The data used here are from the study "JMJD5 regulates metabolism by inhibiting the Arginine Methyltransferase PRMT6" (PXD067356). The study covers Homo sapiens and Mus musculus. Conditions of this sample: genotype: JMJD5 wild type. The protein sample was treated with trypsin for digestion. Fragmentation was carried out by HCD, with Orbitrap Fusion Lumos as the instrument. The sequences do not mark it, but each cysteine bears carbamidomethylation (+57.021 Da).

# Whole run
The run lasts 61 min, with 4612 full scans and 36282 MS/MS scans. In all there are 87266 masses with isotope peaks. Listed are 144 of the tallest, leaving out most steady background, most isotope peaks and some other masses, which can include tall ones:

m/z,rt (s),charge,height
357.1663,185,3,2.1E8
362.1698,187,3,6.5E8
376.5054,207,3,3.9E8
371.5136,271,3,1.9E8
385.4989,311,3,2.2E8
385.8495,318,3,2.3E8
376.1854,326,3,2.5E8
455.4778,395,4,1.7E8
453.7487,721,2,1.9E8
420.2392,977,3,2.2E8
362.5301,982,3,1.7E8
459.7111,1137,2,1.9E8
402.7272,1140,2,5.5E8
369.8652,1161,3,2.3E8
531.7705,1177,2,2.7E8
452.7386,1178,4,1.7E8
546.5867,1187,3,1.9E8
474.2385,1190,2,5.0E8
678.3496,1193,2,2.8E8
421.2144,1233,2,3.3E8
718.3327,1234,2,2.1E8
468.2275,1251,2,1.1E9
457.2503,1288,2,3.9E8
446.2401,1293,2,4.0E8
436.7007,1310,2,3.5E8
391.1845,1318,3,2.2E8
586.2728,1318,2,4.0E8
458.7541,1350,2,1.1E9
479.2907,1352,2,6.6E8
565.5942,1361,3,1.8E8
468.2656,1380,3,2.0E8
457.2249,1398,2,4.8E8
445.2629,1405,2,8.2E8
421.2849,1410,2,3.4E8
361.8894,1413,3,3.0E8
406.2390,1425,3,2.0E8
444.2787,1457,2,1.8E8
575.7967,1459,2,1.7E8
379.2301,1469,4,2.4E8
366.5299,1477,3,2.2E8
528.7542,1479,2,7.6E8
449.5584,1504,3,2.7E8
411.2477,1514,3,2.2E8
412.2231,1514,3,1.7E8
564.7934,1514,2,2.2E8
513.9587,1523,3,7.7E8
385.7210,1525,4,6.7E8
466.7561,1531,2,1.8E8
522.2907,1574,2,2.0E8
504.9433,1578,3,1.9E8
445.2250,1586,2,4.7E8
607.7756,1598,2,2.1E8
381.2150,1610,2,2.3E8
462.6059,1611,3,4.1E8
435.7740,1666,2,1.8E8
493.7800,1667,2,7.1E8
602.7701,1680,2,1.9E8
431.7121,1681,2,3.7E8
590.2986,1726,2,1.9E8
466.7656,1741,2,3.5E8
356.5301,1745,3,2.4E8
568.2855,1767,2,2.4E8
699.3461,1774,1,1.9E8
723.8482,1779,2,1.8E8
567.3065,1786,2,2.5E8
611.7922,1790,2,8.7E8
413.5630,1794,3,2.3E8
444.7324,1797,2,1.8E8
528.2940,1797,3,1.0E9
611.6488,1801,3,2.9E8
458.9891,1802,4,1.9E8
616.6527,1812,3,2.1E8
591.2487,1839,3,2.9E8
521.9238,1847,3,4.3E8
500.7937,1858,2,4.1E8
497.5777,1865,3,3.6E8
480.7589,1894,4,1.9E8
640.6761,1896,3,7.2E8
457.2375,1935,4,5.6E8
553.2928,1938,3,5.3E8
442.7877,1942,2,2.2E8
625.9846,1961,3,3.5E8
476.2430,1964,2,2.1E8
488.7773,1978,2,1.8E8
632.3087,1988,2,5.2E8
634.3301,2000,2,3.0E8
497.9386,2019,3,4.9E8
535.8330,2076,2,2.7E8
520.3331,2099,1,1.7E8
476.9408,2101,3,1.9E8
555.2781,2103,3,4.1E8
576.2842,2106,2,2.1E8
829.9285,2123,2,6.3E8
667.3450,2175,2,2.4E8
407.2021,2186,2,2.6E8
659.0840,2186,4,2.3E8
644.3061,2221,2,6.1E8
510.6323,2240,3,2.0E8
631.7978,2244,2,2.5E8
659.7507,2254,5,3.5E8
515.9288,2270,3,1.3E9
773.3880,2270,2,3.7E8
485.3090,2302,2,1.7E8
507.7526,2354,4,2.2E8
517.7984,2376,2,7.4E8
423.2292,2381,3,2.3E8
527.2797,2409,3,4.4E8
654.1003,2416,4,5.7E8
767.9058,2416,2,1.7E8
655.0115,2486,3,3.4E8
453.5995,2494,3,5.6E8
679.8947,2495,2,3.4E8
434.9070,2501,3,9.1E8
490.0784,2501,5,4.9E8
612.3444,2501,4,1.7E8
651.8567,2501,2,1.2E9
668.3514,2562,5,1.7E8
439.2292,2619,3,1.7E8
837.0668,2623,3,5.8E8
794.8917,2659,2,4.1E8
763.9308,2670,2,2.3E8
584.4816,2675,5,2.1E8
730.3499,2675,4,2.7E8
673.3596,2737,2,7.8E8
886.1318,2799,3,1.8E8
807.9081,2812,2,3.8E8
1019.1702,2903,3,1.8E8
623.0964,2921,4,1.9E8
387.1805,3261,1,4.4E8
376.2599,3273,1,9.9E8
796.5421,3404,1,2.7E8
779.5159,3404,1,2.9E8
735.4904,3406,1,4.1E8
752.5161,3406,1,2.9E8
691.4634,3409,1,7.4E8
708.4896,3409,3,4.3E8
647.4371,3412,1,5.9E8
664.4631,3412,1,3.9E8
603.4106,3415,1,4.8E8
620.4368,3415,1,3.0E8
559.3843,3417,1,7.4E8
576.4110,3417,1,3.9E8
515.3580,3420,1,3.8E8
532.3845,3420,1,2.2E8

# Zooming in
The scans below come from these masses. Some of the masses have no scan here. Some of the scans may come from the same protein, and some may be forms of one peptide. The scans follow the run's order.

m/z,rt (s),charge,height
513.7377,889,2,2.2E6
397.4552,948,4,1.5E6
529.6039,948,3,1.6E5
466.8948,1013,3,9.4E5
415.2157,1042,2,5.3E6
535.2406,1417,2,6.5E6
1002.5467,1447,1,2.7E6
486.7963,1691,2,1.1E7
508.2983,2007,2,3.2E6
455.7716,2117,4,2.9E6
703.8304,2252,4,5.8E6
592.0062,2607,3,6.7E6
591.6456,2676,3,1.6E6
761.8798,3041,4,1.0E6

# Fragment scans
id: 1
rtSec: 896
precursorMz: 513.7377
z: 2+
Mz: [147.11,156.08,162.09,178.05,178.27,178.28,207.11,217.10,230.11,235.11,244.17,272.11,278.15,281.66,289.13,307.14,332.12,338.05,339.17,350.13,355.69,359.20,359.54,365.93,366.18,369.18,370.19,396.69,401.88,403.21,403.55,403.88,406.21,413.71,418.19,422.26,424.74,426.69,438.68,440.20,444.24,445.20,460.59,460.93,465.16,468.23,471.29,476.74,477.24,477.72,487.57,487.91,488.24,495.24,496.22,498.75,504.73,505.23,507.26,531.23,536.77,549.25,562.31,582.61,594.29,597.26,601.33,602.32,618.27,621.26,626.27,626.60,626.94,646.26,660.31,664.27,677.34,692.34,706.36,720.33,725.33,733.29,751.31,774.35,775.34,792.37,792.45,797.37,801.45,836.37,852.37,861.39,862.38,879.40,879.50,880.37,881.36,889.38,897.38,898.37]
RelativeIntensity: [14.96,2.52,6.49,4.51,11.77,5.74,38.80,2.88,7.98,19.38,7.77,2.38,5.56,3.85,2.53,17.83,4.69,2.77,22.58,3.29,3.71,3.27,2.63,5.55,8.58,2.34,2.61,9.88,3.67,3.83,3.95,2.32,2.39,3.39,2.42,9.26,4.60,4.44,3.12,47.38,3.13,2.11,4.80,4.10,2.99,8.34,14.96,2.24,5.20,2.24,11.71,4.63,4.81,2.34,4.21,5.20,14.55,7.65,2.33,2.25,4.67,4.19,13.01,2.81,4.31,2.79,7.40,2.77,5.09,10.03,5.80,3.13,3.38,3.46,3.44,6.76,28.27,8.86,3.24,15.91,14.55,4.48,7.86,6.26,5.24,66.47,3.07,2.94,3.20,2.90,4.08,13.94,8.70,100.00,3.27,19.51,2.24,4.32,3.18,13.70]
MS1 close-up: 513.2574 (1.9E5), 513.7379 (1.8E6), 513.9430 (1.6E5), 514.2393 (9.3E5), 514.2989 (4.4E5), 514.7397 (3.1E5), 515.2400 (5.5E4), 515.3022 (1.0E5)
Possible peptides: {"FSDDRVCK": "confident, 99%"}
From: Putative RNA-binding protein Luc7-like 2 (LUC7L2, Q9Y383)
Matched peaks: y1+ at 147.11, a2+ at 207.11, b2-H2O+ at 217.10, b2+ at 235.11, y4++ at 281.66, y2-H2O+ at 289.13, y2+ at 307.14, b3-H2O+ at 332.12, y5++ at 339.17, b3+ at 350.13, y6++ at 396.69, y3+ at 406.21, y7++ at 440.20, b4+ at 465.16, p-H2O++ at 504.73, p-NH3++ at 505.23, internal DRVC at 531.23, y4+ at 562.31, b5+ at 621.26, y5-NH3+ at 660.31, y5+ at 677.34, a6+ at 692.34, b6+ at 720.33, y6-H2O+ at 774.35, y6-NH3+ at 775.34, y6+ at 792.37, a7+ at 852.37, y7-H2O+ at 861.39, y7-NH3+ at 862.38, y7+ at 879.40, b7+ at 880.37

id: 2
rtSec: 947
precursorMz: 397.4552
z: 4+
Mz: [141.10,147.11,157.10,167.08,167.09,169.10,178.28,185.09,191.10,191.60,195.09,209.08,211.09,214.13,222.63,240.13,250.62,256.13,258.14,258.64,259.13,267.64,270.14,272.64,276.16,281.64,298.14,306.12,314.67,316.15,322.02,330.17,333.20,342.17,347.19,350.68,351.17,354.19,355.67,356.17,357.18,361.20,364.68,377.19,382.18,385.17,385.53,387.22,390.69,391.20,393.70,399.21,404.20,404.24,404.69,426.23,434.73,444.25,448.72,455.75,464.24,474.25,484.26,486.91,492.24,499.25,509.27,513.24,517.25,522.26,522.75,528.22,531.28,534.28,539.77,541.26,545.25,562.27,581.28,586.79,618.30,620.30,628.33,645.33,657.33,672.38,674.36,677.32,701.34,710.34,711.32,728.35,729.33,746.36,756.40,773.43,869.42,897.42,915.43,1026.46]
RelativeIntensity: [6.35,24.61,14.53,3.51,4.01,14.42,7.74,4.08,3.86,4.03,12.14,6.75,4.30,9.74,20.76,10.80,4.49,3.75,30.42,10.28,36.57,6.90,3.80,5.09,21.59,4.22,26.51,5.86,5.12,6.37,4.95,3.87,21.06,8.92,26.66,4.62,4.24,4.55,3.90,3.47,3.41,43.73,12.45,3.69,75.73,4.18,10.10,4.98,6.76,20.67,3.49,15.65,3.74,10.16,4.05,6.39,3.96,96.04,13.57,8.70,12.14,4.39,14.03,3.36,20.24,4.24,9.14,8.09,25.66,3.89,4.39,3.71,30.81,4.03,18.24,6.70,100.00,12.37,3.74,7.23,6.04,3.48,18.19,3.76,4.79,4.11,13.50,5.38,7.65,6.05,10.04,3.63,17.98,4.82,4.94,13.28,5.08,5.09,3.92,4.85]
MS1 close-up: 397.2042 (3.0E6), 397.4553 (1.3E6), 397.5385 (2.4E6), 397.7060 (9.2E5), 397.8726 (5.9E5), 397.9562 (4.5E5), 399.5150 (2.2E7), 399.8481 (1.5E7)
Possible peptides: {"RGFMQGHVNRQEK": "confident, 99%"}
From: ATP-dependent DNA/RNA helicase DHX36 (DHX36, Q9H2U1)
Matched peaks: y1+ at 147.11, b2+ at 214.13, y2-H2O+ at 258.14, y2-NH3+ at 259.13, y2+ at 276.16, a3+ at 333.20, b3+ at 361.20, y6++ at 387.22, y7++ at 455.75, a4+ at 464.24, y8++ at 484.26, b4+ at 492.24, y9-NH3++ at 539.77, b5+ at 620.30, y5-NH3+ at 657.33, y5+ at 674.36, b6+ at 677.32, y6-NH3+ at 756.40, y6+ at 773.43
Further peaks fit a co-eluting peptide: QNRYPSPAEK (3+), giving y3+ at 347.19, b3+ at 399.21, y4+ at 444.25, y5+ at 531.28, b4+ at 562.27, y6+ at 628.33, b6+ at 746.36

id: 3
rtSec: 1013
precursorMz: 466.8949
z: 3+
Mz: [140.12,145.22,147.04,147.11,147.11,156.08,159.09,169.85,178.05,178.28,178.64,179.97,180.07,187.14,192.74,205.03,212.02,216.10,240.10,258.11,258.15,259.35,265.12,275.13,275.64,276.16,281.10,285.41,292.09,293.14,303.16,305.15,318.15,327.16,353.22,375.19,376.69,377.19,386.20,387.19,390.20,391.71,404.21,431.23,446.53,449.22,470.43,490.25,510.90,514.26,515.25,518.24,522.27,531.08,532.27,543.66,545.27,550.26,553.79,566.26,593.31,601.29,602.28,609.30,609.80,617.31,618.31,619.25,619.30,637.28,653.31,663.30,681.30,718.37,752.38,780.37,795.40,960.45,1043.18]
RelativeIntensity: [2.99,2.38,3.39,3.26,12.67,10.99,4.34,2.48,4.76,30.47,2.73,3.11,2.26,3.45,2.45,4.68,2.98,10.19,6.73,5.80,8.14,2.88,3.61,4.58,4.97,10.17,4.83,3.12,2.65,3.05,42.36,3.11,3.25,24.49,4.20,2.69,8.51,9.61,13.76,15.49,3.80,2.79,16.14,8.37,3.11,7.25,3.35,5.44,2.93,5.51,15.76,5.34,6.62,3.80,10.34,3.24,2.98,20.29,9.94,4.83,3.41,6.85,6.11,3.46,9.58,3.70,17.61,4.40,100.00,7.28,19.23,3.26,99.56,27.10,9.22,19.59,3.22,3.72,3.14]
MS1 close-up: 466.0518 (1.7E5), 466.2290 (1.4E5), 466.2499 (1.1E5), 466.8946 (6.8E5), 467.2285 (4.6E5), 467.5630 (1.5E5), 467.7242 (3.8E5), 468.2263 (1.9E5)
Possible peptides: {"YERTMVSQQEK": "confident, 99%"}
From: ATP-binding cassette sub-family D member 3 (ABCD3, P28288)
Matched peaks: y1+ at 147.11, internal SQ at 216.10, internal QE-H2O at 240.10, internal QE at 258.11, y2-H2O+ at 258.15, a2+ at 265.12, b4++ at 275.64, y2+ at 276.16, y3-H2O+ at 386.20, y3-NH3+ at 387.19, y3+ at 404.21, b3+ at 449.22, y4-H2O+ at 514.26, y4-NH3+ at 515.25, internal ERTM at 518.24, a4+ at 522.27, y4+ at 532.27, y9-NH3++ at 545.27, b4+ at 550.26, y9++ at 553.79, y5-H2O+ at 601.29, y5-NH3+ at 602.28, y10-H2O++ at 609.30, y10-NH3++ at 609.80, y10++ at 618.31, y5+ at 619.30, a5+ at 653.31, b5-H2O+ at 663.30, b5+ at 681.30, y6+ at 718.37, a6+ at 752.38, b6+ at 780.37

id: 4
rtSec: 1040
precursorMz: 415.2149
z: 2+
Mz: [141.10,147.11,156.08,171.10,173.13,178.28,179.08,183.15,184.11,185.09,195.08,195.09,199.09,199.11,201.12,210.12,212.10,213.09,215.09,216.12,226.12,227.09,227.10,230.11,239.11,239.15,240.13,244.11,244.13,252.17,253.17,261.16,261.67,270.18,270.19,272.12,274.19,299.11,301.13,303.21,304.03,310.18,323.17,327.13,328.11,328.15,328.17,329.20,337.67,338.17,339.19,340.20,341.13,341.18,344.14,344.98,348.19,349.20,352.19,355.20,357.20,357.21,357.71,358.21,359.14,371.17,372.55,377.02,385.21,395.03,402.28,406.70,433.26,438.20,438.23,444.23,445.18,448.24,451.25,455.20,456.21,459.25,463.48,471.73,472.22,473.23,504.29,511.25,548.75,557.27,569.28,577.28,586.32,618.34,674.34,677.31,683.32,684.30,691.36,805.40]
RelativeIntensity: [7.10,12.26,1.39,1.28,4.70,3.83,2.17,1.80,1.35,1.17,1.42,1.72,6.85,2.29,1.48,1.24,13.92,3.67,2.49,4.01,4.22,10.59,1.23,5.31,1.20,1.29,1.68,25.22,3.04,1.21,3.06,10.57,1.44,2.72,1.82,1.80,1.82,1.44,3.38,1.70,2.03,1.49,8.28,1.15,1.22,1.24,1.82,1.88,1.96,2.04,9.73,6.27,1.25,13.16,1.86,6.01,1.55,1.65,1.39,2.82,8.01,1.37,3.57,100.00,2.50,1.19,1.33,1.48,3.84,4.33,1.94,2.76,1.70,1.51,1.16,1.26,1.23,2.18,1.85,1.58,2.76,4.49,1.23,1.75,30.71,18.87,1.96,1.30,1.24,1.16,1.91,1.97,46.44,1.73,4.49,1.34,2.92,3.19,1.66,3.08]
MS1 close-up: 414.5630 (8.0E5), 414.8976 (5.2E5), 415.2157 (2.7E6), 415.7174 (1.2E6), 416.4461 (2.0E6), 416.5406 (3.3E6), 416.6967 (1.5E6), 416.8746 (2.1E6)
Possible peptides: {"CPLTPNK": "fairly confident, 85%", "something else": "doubtful, 15%"}
From: Interleukin-1 receptor type 1 (Il1r1, P13504, Mus musculus)
Matched peaks: y1+ at 147.11, y2-NH3+ at 244.13, y2+ at 261.16, y3-H2O+ at 340.20, y3-NH3+ at 341.18, y3+ at 358.21, b3+ at 371.17, p-NH3++ at 406.70, a4+ at 444.23, y4+ at 459.25, b4+ at 472.22, b6+ at 683.32
Further peaks fit a co-eluting peptide: LRYANNSNYK (3+), giving b2+ at 270.19, y2+ at 310.18, b3+ at 433.26, b4+ at 504.29, y4+ at 511.25, b5+ at 618.34

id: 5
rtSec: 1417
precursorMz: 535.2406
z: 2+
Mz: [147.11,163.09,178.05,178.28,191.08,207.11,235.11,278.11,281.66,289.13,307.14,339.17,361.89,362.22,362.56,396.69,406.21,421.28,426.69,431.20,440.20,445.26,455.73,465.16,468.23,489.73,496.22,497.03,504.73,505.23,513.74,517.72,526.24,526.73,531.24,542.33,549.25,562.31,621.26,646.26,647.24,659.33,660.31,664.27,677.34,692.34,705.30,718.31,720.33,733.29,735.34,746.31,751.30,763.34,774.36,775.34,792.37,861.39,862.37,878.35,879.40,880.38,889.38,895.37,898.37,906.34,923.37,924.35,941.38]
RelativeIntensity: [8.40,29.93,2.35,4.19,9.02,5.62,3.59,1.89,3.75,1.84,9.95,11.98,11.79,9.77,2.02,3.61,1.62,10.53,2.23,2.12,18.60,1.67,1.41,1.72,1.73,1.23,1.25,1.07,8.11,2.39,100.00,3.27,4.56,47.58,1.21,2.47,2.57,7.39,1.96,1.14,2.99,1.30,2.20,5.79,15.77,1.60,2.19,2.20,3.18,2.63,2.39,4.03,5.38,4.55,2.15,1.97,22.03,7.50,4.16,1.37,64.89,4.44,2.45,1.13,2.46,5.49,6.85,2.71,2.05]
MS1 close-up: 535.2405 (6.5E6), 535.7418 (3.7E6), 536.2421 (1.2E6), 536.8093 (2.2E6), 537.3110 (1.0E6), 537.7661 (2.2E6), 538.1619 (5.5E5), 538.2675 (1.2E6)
Against scan 1, the neutral mass is about 43.01 Da heavier. Recurring here: that scan's y4+, y4++, y5+, y5++, y6+, y6++, y7+ and y7++. Shifted by that mass: that scan's b2+ to 278.11, b5+ to 664.27, b6+ to 763.34, b7+ to 923.37.
Possible peptides: {"(carb)-FSDDRVCK": "fairly confident, 90%"}
From: Putative RNA-binding protein Luc7-like 2 (LUC7L2, Q9Y383)
Matched peaks: y1+ at 147.11, a1+ at 163.09, b1+ at 191.08, b2+ at 278.11, y4++ at 281.66, y2-H2O+ at 289.13, y2+ at 307.14, y5++ at 339.17, y6++ at 396.69, y3+ at 406.21, y7-H2O++ at 431.20, y7++ at 440.20, p-H2O++ at 526.24, p-NH3++ at 526.73, internal DRVC at 531.24, y4+ at 562.31, b5-H2O+ at 646.26, b5-NH3+ at 647.24, y5-H2O+ at 659.33, y5-NH3+ at 660.31, b5+ at 664.27, y5+ at 677.34, a6+ at 735.34, b6-NH3+ at 746.31, b6+ at 763.34, y6-H2O+ at 774.36, y6-NH3+ at 775.34, y6+ at 792.37, y7-H2O+ at 861.39, y7-NH3+ at 862.37, y7+ at 879.40, a7+ at 895.37, b7-NH3+ at 906.34, b7+ at 923.37

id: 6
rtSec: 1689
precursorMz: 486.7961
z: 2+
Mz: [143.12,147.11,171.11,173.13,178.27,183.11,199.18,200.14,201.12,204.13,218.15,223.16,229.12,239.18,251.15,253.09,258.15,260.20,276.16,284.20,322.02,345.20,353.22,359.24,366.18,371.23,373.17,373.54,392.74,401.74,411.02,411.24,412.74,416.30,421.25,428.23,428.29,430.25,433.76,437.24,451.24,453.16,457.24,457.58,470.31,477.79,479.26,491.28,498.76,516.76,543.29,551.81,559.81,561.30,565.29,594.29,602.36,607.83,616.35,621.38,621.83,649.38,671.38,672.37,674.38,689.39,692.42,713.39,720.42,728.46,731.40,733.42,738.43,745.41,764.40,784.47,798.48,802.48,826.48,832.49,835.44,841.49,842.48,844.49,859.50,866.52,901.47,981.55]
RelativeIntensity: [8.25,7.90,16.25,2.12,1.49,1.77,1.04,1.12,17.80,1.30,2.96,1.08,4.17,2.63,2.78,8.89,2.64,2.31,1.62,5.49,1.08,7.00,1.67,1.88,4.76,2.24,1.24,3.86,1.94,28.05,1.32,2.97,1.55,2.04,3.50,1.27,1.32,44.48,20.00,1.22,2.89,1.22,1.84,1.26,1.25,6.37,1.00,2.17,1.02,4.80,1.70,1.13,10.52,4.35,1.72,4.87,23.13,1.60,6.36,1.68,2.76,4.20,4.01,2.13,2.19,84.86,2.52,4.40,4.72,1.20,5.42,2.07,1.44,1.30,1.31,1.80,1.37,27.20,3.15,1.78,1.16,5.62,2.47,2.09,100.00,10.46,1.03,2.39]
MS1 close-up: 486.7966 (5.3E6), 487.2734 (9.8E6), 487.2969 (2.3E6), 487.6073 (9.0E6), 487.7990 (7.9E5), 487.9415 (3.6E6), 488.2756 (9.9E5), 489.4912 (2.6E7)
Possible peptides: {"IGLSDARLK": "confident, 99%"}
From: Polymerase delta-interacting protein 3 (POLDIP3, Q9BY77)
Matched peaks: a2+ at 143.12, y1+ at 147.11, b2+ at 171.11, internal LS-CO at 173.13, internal LS-H2O at 183.11, internal LS at 201.12, internal GLS at 258.15, y2+ at 260.20, b3+ at 284.20, y6++ at 345.20, b4-H2O+ at 353.22, b4+ at 371.23, internal GLSD at 373.17, y7-H2O++ at 392.74, y7++ at 401.74, y3+ at 416.30, y8-H2O++ at 421.25, y8++ at 430.25, y4-NH3+ at 470.31, p-H2O++ at 477.79, y5+ at 602.36, y6-H2O+ at 671.38, y6-NH3+ at 672.37, y6+ at 689.39, b7+ at 713.39, y7-H2O+ at 784.47, a8+ at 798.48, y7+ at 802.48, b8+ at 826.48, y8-H2O+ at 841.49, y8-NH3+ at 842.48, y8+ at 859.50
Further peaks fit a co-eluting peptide: DIIHDPGRGAPLAK (3+), giving y2+ at 218.15, b2+ at 229.12, y4+ at 428.29, b4+ at 479.26, b5+ at 594.29, y9+ at 866.52, y10+ at 981.55

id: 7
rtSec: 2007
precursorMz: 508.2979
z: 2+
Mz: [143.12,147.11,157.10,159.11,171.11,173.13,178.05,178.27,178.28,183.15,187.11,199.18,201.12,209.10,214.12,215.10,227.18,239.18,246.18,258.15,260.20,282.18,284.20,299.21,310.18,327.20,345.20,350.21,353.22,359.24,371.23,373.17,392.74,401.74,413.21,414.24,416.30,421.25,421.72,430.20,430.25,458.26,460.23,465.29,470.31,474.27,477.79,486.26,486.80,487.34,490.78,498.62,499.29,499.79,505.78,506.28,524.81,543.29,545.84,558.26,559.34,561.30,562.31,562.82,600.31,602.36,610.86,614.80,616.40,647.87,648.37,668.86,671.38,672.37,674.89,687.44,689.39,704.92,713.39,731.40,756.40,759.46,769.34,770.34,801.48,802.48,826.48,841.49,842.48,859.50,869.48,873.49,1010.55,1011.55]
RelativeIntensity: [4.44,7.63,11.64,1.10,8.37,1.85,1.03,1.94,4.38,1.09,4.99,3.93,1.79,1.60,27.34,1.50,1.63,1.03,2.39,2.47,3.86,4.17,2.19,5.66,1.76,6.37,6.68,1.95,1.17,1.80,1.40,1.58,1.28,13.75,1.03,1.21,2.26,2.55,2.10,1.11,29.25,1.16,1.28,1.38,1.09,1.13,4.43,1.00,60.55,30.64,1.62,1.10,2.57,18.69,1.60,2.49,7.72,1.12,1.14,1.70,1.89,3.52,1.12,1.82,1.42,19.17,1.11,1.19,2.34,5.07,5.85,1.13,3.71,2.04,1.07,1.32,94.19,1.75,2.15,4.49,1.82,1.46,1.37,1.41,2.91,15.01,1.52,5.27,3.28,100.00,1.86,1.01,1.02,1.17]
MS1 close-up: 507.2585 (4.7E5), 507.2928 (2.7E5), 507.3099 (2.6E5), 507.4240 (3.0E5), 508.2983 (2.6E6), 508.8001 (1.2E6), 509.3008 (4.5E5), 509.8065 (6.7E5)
Against scan 6, this peptide measures about 43.00 Da heavier. The peaks in common include scan 6's y3+, y5+, y6+, y6++, y7+, y7++, y8+ and y8++. Shifted by that mass: scan 6's b2+ to 214.12, b3+ to 327.20, b4+ to 414.24, b7+ to 756.40, b8+ to 869.48.
Possible peptides: {"(carb)-IGLSDARLK": "leaning, 80%", "something else": "doubtful, 20%"}
From: Polymerase delta-interacting protein 3 (POLDIP3, Q9BY77), if the peptide is right
Matched peaks: internal GL-CO at 143.12, y1+ at 147.11, b1+ at 157.10, internal GL at 171.11, internal LS-CO at 173.13, internal LS at 201.12, b2+ at 214.12, internal GLS at 258.15, y2+ at 260.20, a3+ at 299.21, b3+ at 327.20, y6++ at 345.20, internal GLSD at 373.17, y7-H2O++ at 392.74, y7++ at 401.74, b4+ at 414.24, y3+ at 416.30, y8-H2O++ at 421.25, internal SDAR at 430.20, y8++ at 430.25, y4-NH3+ at 470.31, y4+ at 487.34, p-H2O++ at 499.29, p-NH3++ at 499.79, y5+ at 602.36, y6-H2O+ at 671.38, y6-NH3+ at 672.37, y6+ at 689.39, b7+ at 756.40, y7+ at 802.48, y8-H2O+ at 841.49, y8-NH3+ at 842.48, y8+ at 859.50, b8+ at 869.48

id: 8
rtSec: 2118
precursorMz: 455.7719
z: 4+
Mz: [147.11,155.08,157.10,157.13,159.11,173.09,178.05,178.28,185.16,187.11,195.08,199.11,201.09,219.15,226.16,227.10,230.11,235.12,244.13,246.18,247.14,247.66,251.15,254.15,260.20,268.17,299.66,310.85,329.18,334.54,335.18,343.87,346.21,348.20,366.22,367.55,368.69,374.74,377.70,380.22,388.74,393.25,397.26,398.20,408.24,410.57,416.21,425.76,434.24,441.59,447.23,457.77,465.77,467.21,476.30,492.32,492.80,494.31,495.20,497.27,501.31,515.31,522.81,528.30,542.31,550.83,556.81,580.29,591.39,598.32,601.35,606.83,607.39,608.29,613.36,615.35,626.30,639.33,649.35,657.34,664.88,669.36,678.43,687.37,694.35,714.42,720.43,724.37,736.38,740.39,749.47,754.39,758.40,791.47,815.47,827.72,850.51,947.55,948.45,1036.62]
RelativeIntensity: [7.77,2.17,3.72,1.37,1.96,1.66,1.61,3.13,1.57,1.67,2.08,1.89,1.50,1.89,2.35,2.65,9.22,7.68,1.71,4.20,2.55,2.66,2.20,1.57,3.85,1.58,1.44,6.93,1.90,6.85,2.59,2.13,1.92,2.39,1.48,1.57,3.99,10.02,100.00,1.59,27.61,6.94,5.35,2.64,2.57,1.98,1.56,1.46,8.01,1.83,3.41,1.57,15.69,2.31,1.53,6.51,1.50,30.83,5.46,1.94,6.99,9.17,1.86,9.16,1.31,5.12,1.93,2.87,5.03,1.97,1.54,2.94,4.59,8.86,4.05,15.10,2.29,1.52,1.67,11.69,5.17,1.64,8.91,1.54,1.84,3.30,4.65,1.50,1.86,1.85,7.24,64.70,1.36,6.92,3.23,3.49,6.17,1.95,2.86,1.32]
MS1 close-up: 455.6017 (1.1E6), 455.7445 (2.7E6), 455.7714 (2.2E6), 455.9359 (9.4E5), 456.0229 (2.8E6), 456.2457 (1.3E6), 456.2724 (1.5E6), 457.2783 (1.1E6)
Possible peptides: {"(carb)-RARLVHPGVAEVVFVK": "tentative, 55%", "something else": "tentative, 45%"}
From: Polymerase delta-interacting protein 3 (POLDIP3, Q9BY77), if the peptide is right
Matched peaks: y1+ at 147.11, y2+ at 246.18, internal PGV at 254.15, b8+++ at 310.85, b9+++ at 343.87, internal VVF at 346.21, b10+++ at 367.55, b6-NH3++ at 380.22, b6++ at 388.74, y3+ at 393.25, b11+++ at 410.57, b8++ at 465.77, y4+ at 492.32, b9++ at 515.31, y10++ at 522.81, b10-NH3++ at 542.31, b10++ at 550.83, y5+ at 591.39, b11-NH3++ at 606.83, b11++ at 615.35, b12++ at 664.88, b13++ at 714.42, y6+ at 720.43, y7+ at 791.47, y9+ at 947.55

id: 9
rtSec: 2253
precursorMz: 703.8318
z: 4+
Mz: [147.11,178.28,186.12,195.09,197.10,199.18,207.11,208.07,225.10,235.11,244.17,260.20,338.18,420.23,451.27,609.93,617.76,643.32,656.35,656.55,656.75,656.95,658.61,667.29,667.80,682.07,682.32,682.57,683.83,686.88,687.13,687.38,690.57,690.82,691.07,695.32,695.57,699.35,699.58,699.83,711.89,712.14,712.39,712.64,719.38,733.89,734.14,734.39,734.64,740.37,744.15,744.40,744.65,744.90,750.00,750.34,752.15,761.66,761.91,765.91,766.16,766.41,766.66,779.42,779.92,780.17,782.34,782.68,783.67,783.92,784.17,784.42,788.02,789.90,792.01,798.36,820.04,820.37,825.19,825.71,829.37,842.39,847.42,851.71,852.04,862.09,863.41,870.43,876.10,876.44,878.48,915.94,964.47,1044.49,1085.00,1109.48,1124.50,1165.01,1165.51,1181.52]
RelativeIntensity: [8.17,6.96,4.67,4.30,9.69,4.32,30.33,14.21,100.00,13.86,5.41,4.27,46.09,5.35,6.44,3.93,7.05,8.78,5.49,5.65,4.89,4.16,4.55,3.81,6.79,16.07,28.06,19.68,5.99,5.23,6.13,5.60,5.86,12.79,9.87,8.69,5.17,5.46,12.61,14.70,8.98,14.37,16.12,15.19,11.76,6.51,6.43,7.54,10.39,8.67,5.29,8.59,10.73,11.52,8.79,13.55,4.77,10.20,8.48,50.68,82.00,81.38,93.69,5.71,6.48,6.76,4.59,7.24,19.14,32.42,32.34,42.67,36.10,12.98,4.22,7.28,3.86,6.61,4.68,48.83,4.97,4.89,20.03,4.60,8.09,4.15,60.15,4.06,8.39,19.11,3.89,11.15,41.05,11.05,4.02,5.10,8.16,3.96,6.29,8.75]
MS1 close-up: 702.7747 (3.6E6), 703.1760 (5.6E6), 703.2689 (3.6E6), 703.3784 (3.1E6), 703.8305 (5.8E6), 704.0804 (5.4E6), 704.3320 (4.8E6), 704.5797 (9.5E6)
Possible peptides: {"SHLLNCCPHDVLSGTRMDLGECLK": "confident, 99%"}
From: Putative RNA-binding protein Luc7-like 2 (LUC7L2, Q9Y383)
Matched peaks: y1+ at 147.11, a2+ at 197.10, b2+ at 225.10, y2+ at 260.20, b3+ at 338.18, y3+ at 420.23, b4+ at 451.27, b10++ at 617.76, y17+++ at 643.32, b11++ at 667.29, y23++++ at 682.07, y23++++ iso1 at 682.32, y23++++ iso2 at 682.57, y12++ at 683.83, y6+ at 719.38, y13++ at 740.37, y19+++ at 750.00, y19+++ iso1 at 750.34, y20+++ at 788.02, y14++ at 789.90, b21+++ at 798.36, y21+++ at 825.71, y15++ at 847.42, b22+++ at 851.71, b22+++ iso1 at 852.04, y22+++ at 863.41, y16++ at 915.94, y17++ at 964.47, y18++ at 1044.49, y19++ at 1124.50, y20++ at 1181.52

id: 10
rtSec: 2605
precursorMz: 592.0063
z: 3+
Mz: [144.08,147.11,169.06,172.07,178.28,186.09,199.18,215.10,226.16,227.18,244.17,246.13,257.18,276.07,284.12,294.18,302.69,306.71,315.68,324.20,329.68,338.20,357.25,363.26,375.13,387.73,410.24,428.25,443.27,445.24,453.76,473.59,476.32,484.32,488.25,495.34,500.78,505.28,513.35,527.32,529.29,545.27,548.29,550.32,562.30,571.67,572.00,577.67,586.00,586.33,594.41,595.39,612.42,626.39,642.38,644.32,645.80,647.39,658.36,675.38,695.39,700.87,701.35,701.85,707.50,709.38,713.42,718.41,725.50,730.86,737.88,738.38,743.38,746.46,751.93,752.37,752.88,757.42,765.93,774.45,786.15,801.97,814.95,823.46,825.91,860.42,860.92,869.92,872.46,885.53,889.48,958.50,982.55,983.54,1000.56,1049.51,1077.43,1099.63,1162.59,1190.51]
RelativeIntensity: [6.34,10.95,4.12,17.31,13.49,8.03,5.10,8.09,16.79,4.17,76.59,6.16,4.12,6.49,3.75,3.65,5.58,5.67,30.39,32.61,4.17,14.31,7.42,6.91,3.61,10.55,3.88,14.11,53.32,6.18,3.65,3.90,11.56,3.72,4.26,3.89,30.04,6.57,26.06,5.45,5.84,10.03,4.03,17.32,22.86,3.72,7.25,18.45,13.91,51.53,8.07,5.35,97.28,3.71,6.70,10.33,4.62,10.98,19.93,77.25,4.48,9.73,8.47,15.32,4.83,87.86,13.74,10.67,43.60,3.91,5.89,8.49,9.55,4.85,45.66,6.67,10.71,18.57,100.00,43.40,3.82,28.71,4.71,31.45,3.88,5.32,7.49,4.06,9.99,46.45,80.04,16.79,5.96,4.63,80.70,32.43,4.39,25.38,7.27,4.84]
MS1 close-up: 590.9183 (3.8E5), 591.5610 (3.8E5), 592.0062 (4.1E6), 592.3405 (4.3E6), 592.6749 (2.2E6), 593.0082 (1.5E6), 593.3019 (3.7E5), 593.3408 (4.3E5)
Possible peptides: unassigned

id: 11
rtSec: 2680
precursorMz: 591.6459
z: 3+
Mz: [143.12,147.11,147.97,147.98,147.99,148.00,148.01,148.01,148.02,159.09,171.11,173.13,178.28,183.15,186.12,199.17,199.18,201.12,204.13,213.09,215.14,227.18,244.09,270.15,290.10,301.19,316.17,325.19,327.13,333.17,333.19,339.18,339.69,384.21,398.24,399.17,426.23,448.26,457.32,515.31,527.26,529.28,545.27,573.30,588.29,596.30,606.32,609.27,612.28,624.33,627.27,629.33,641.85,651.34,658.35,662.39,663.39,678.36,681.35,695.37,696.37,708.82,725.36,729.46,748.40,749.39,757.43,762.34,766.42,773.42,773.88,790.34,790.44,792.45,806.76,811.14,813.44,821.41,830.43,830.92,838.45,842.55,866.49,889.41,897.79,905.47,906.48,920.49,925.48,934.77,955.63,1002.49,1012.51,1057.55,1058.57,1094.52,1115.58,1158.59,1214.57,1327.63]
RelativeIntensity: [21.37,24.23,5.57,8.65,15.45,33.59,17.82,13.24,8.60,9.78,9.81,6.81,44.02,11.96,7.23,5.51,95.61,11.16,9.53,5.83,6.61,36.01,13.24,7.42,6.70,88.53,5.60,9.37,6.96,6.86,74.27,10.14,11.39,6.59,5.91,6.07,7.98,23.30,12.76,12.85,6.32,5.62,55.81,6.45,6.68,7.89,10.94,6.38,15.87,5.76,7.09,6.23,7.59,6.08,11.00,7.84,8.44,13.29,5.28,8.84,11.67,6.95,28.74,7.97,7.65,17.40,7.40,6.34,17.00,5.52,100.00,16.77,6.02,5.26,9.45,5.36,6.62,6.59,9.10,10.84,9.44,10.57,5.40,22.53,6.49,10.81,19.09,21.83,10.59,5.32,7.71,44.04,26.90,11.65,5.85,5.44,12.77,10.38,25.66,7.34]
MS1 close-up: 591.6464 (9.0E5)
Possible peptides: {"LLSSDVTHYVIPDWK": "confident, 99%"}
From: DIS3-like exonuclease 1 (DIS3L, Q8TF46)
Matched peaks: y1+ at 147.11, imm. W at 159.09, a2+ at 199.18, b2+ at 227.18, internal SSD at 290.10, y2-NH3+ at 316.17, y2+ at 333.19, internal PDW at 399.17, y4-H2O+ at 527.26, y8++ at 529.28, y4+ at 545.27, y10++ at 629.33, y5+ at 658.35, y6+ at 757.43, y13++ at 773.88, y14-H2O++ at 821.41, y14++ at 830.43, y14++ iso1 at 830.92, y7+ at 920.49, y8+ at 1057.55, b10+ at 1115.58, y9+ at 1158.59

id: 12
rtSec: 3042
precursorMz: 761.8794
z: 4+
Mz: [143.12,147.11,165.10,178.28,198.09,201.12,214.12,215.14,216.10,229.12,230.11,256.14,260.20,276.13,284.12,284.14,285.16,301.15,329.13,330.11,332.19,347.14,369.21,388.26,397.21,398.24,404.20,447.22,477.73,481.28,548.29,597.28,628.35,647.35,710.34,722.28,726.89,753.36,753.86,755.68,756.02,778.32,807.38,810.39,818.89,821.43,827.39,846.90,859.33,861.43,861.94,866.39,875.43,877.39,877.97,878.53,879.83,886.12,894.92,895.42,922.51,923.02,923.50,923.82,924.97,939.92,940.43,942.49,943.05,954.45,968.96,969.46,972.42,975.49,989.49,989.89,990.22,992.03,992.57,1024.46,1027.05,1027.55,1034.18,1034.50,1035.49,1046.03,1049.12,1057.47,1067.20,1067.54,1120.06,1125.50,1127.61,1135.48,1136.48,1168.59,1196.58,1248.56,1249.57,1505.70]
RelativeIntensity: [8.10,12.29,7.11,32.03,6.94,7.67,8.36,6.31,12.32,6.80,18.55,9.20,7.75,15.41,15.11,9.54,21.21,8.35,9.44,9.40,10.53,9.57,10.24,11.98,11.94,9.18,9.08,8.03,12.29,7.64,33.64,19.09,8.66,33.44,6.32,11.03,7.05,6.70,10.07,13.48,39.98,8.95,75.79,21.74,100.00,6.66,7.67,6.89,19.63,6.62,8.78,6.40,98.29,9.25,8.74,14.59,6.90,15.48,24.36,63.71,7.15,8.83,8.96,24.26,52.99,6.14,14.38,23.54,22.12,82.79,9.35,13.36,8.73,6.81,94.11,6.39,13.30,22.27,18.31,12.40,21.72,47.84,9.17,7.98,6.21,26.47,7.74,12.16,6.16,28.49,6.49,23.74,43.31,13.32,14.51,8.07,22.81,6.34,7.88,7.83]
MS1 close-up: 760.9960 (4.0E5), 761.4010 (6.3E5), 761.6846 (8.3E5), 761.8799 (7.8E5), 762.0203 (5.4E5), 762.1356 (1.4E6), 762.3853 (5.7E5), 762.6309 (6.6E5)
Possible peptides: {"MTVNNLHPRVTEEDIVELFCVCGALK": "leaning, 80%", "MTNVNLHPRVTEEDIVELFCVCGALK": "doubtful, 5%"}
Two adjacent residues could be the other way round.
From: Polymerase delta-interacting protein 3 (POLDIP3, Q9BY77), if the peptide is right
Matched peaks for the first candidate: y1+ at 147.11, internal TV at 201.12, internal VN at 214.12, internal DI at 229.12, y2+ at 260.20, y4+ at 388.26, y7++ at 404.20, y8++ at 477.73, y5+ at 548.29, y6+ at 647.35, y7+ at 807.38, b7+ at 810.39, b14++ at 818.89, b15++ at 875.43, b16++ at 924.97, y8+ at 954.45, b17++ at 989.49, b18++ at 1046.03, y9+ at 1067.54, y10+ at 1196.58
Further peaks fit a co-eluting peptide: QSMFPWSGLIYIHCDDGQK (3+), giving b2+ at 216.10, y3+ at 332.19, b3+ at 347.14, y4+ at 447.22, y6+ at 722.28, y7+ at 859.33, y8+ at 972.42, y9+ at 1135.48, y10+ at 1248.56, y13+ at 1505.70

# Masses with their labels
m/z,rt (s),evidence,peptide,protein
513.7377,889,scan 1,FSDDRVCK,LUC7L2
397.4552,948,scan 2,RGFMQGHVNRQEK,DHX36
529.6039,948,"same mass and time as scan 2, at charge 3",RGFMQGHVNRQEK,DHX36
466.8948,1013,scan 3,YERTMVSQQEK,ABCD3
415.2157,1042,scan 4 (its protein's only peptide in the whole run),CPLTPNK,Il1r1 (rests on one peptide)
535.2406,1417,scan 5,(carb)-FSDDRVCK,LUC7L2
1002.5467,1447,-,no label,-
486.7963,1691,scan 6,IGLSDARLK,POLDIP3
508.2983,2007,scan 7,(carb)-IGLSDARLK (uncertain),"POLDIP3, if the peptide is right"
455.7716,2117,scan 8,(carb)-RARLVHPGVAEVVFVK (uncertain),"POLDIP3, if the peptide is right"
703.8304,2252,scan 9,SHLLNCCPHDVLSGTRMDLGECLK,LUC7L2
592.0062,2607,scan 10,no label,-
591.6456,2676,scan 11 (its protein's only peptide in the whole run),LLSSDVTHYVIPDWK,DIS3L (rests on one peptide)
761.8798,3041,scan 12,MTVNNLHPRVTEEDIVELFCVCGALK (uncertain),"POLDIP3, if the peptide is right"

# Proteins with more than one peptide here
- Scans 1, 5 and 9: 2 peptides of Putative RNA-binding protein Luc7-like 2 (LUC7L2, Q9Y383). These scans cover residues 30-61 of its 392 residues.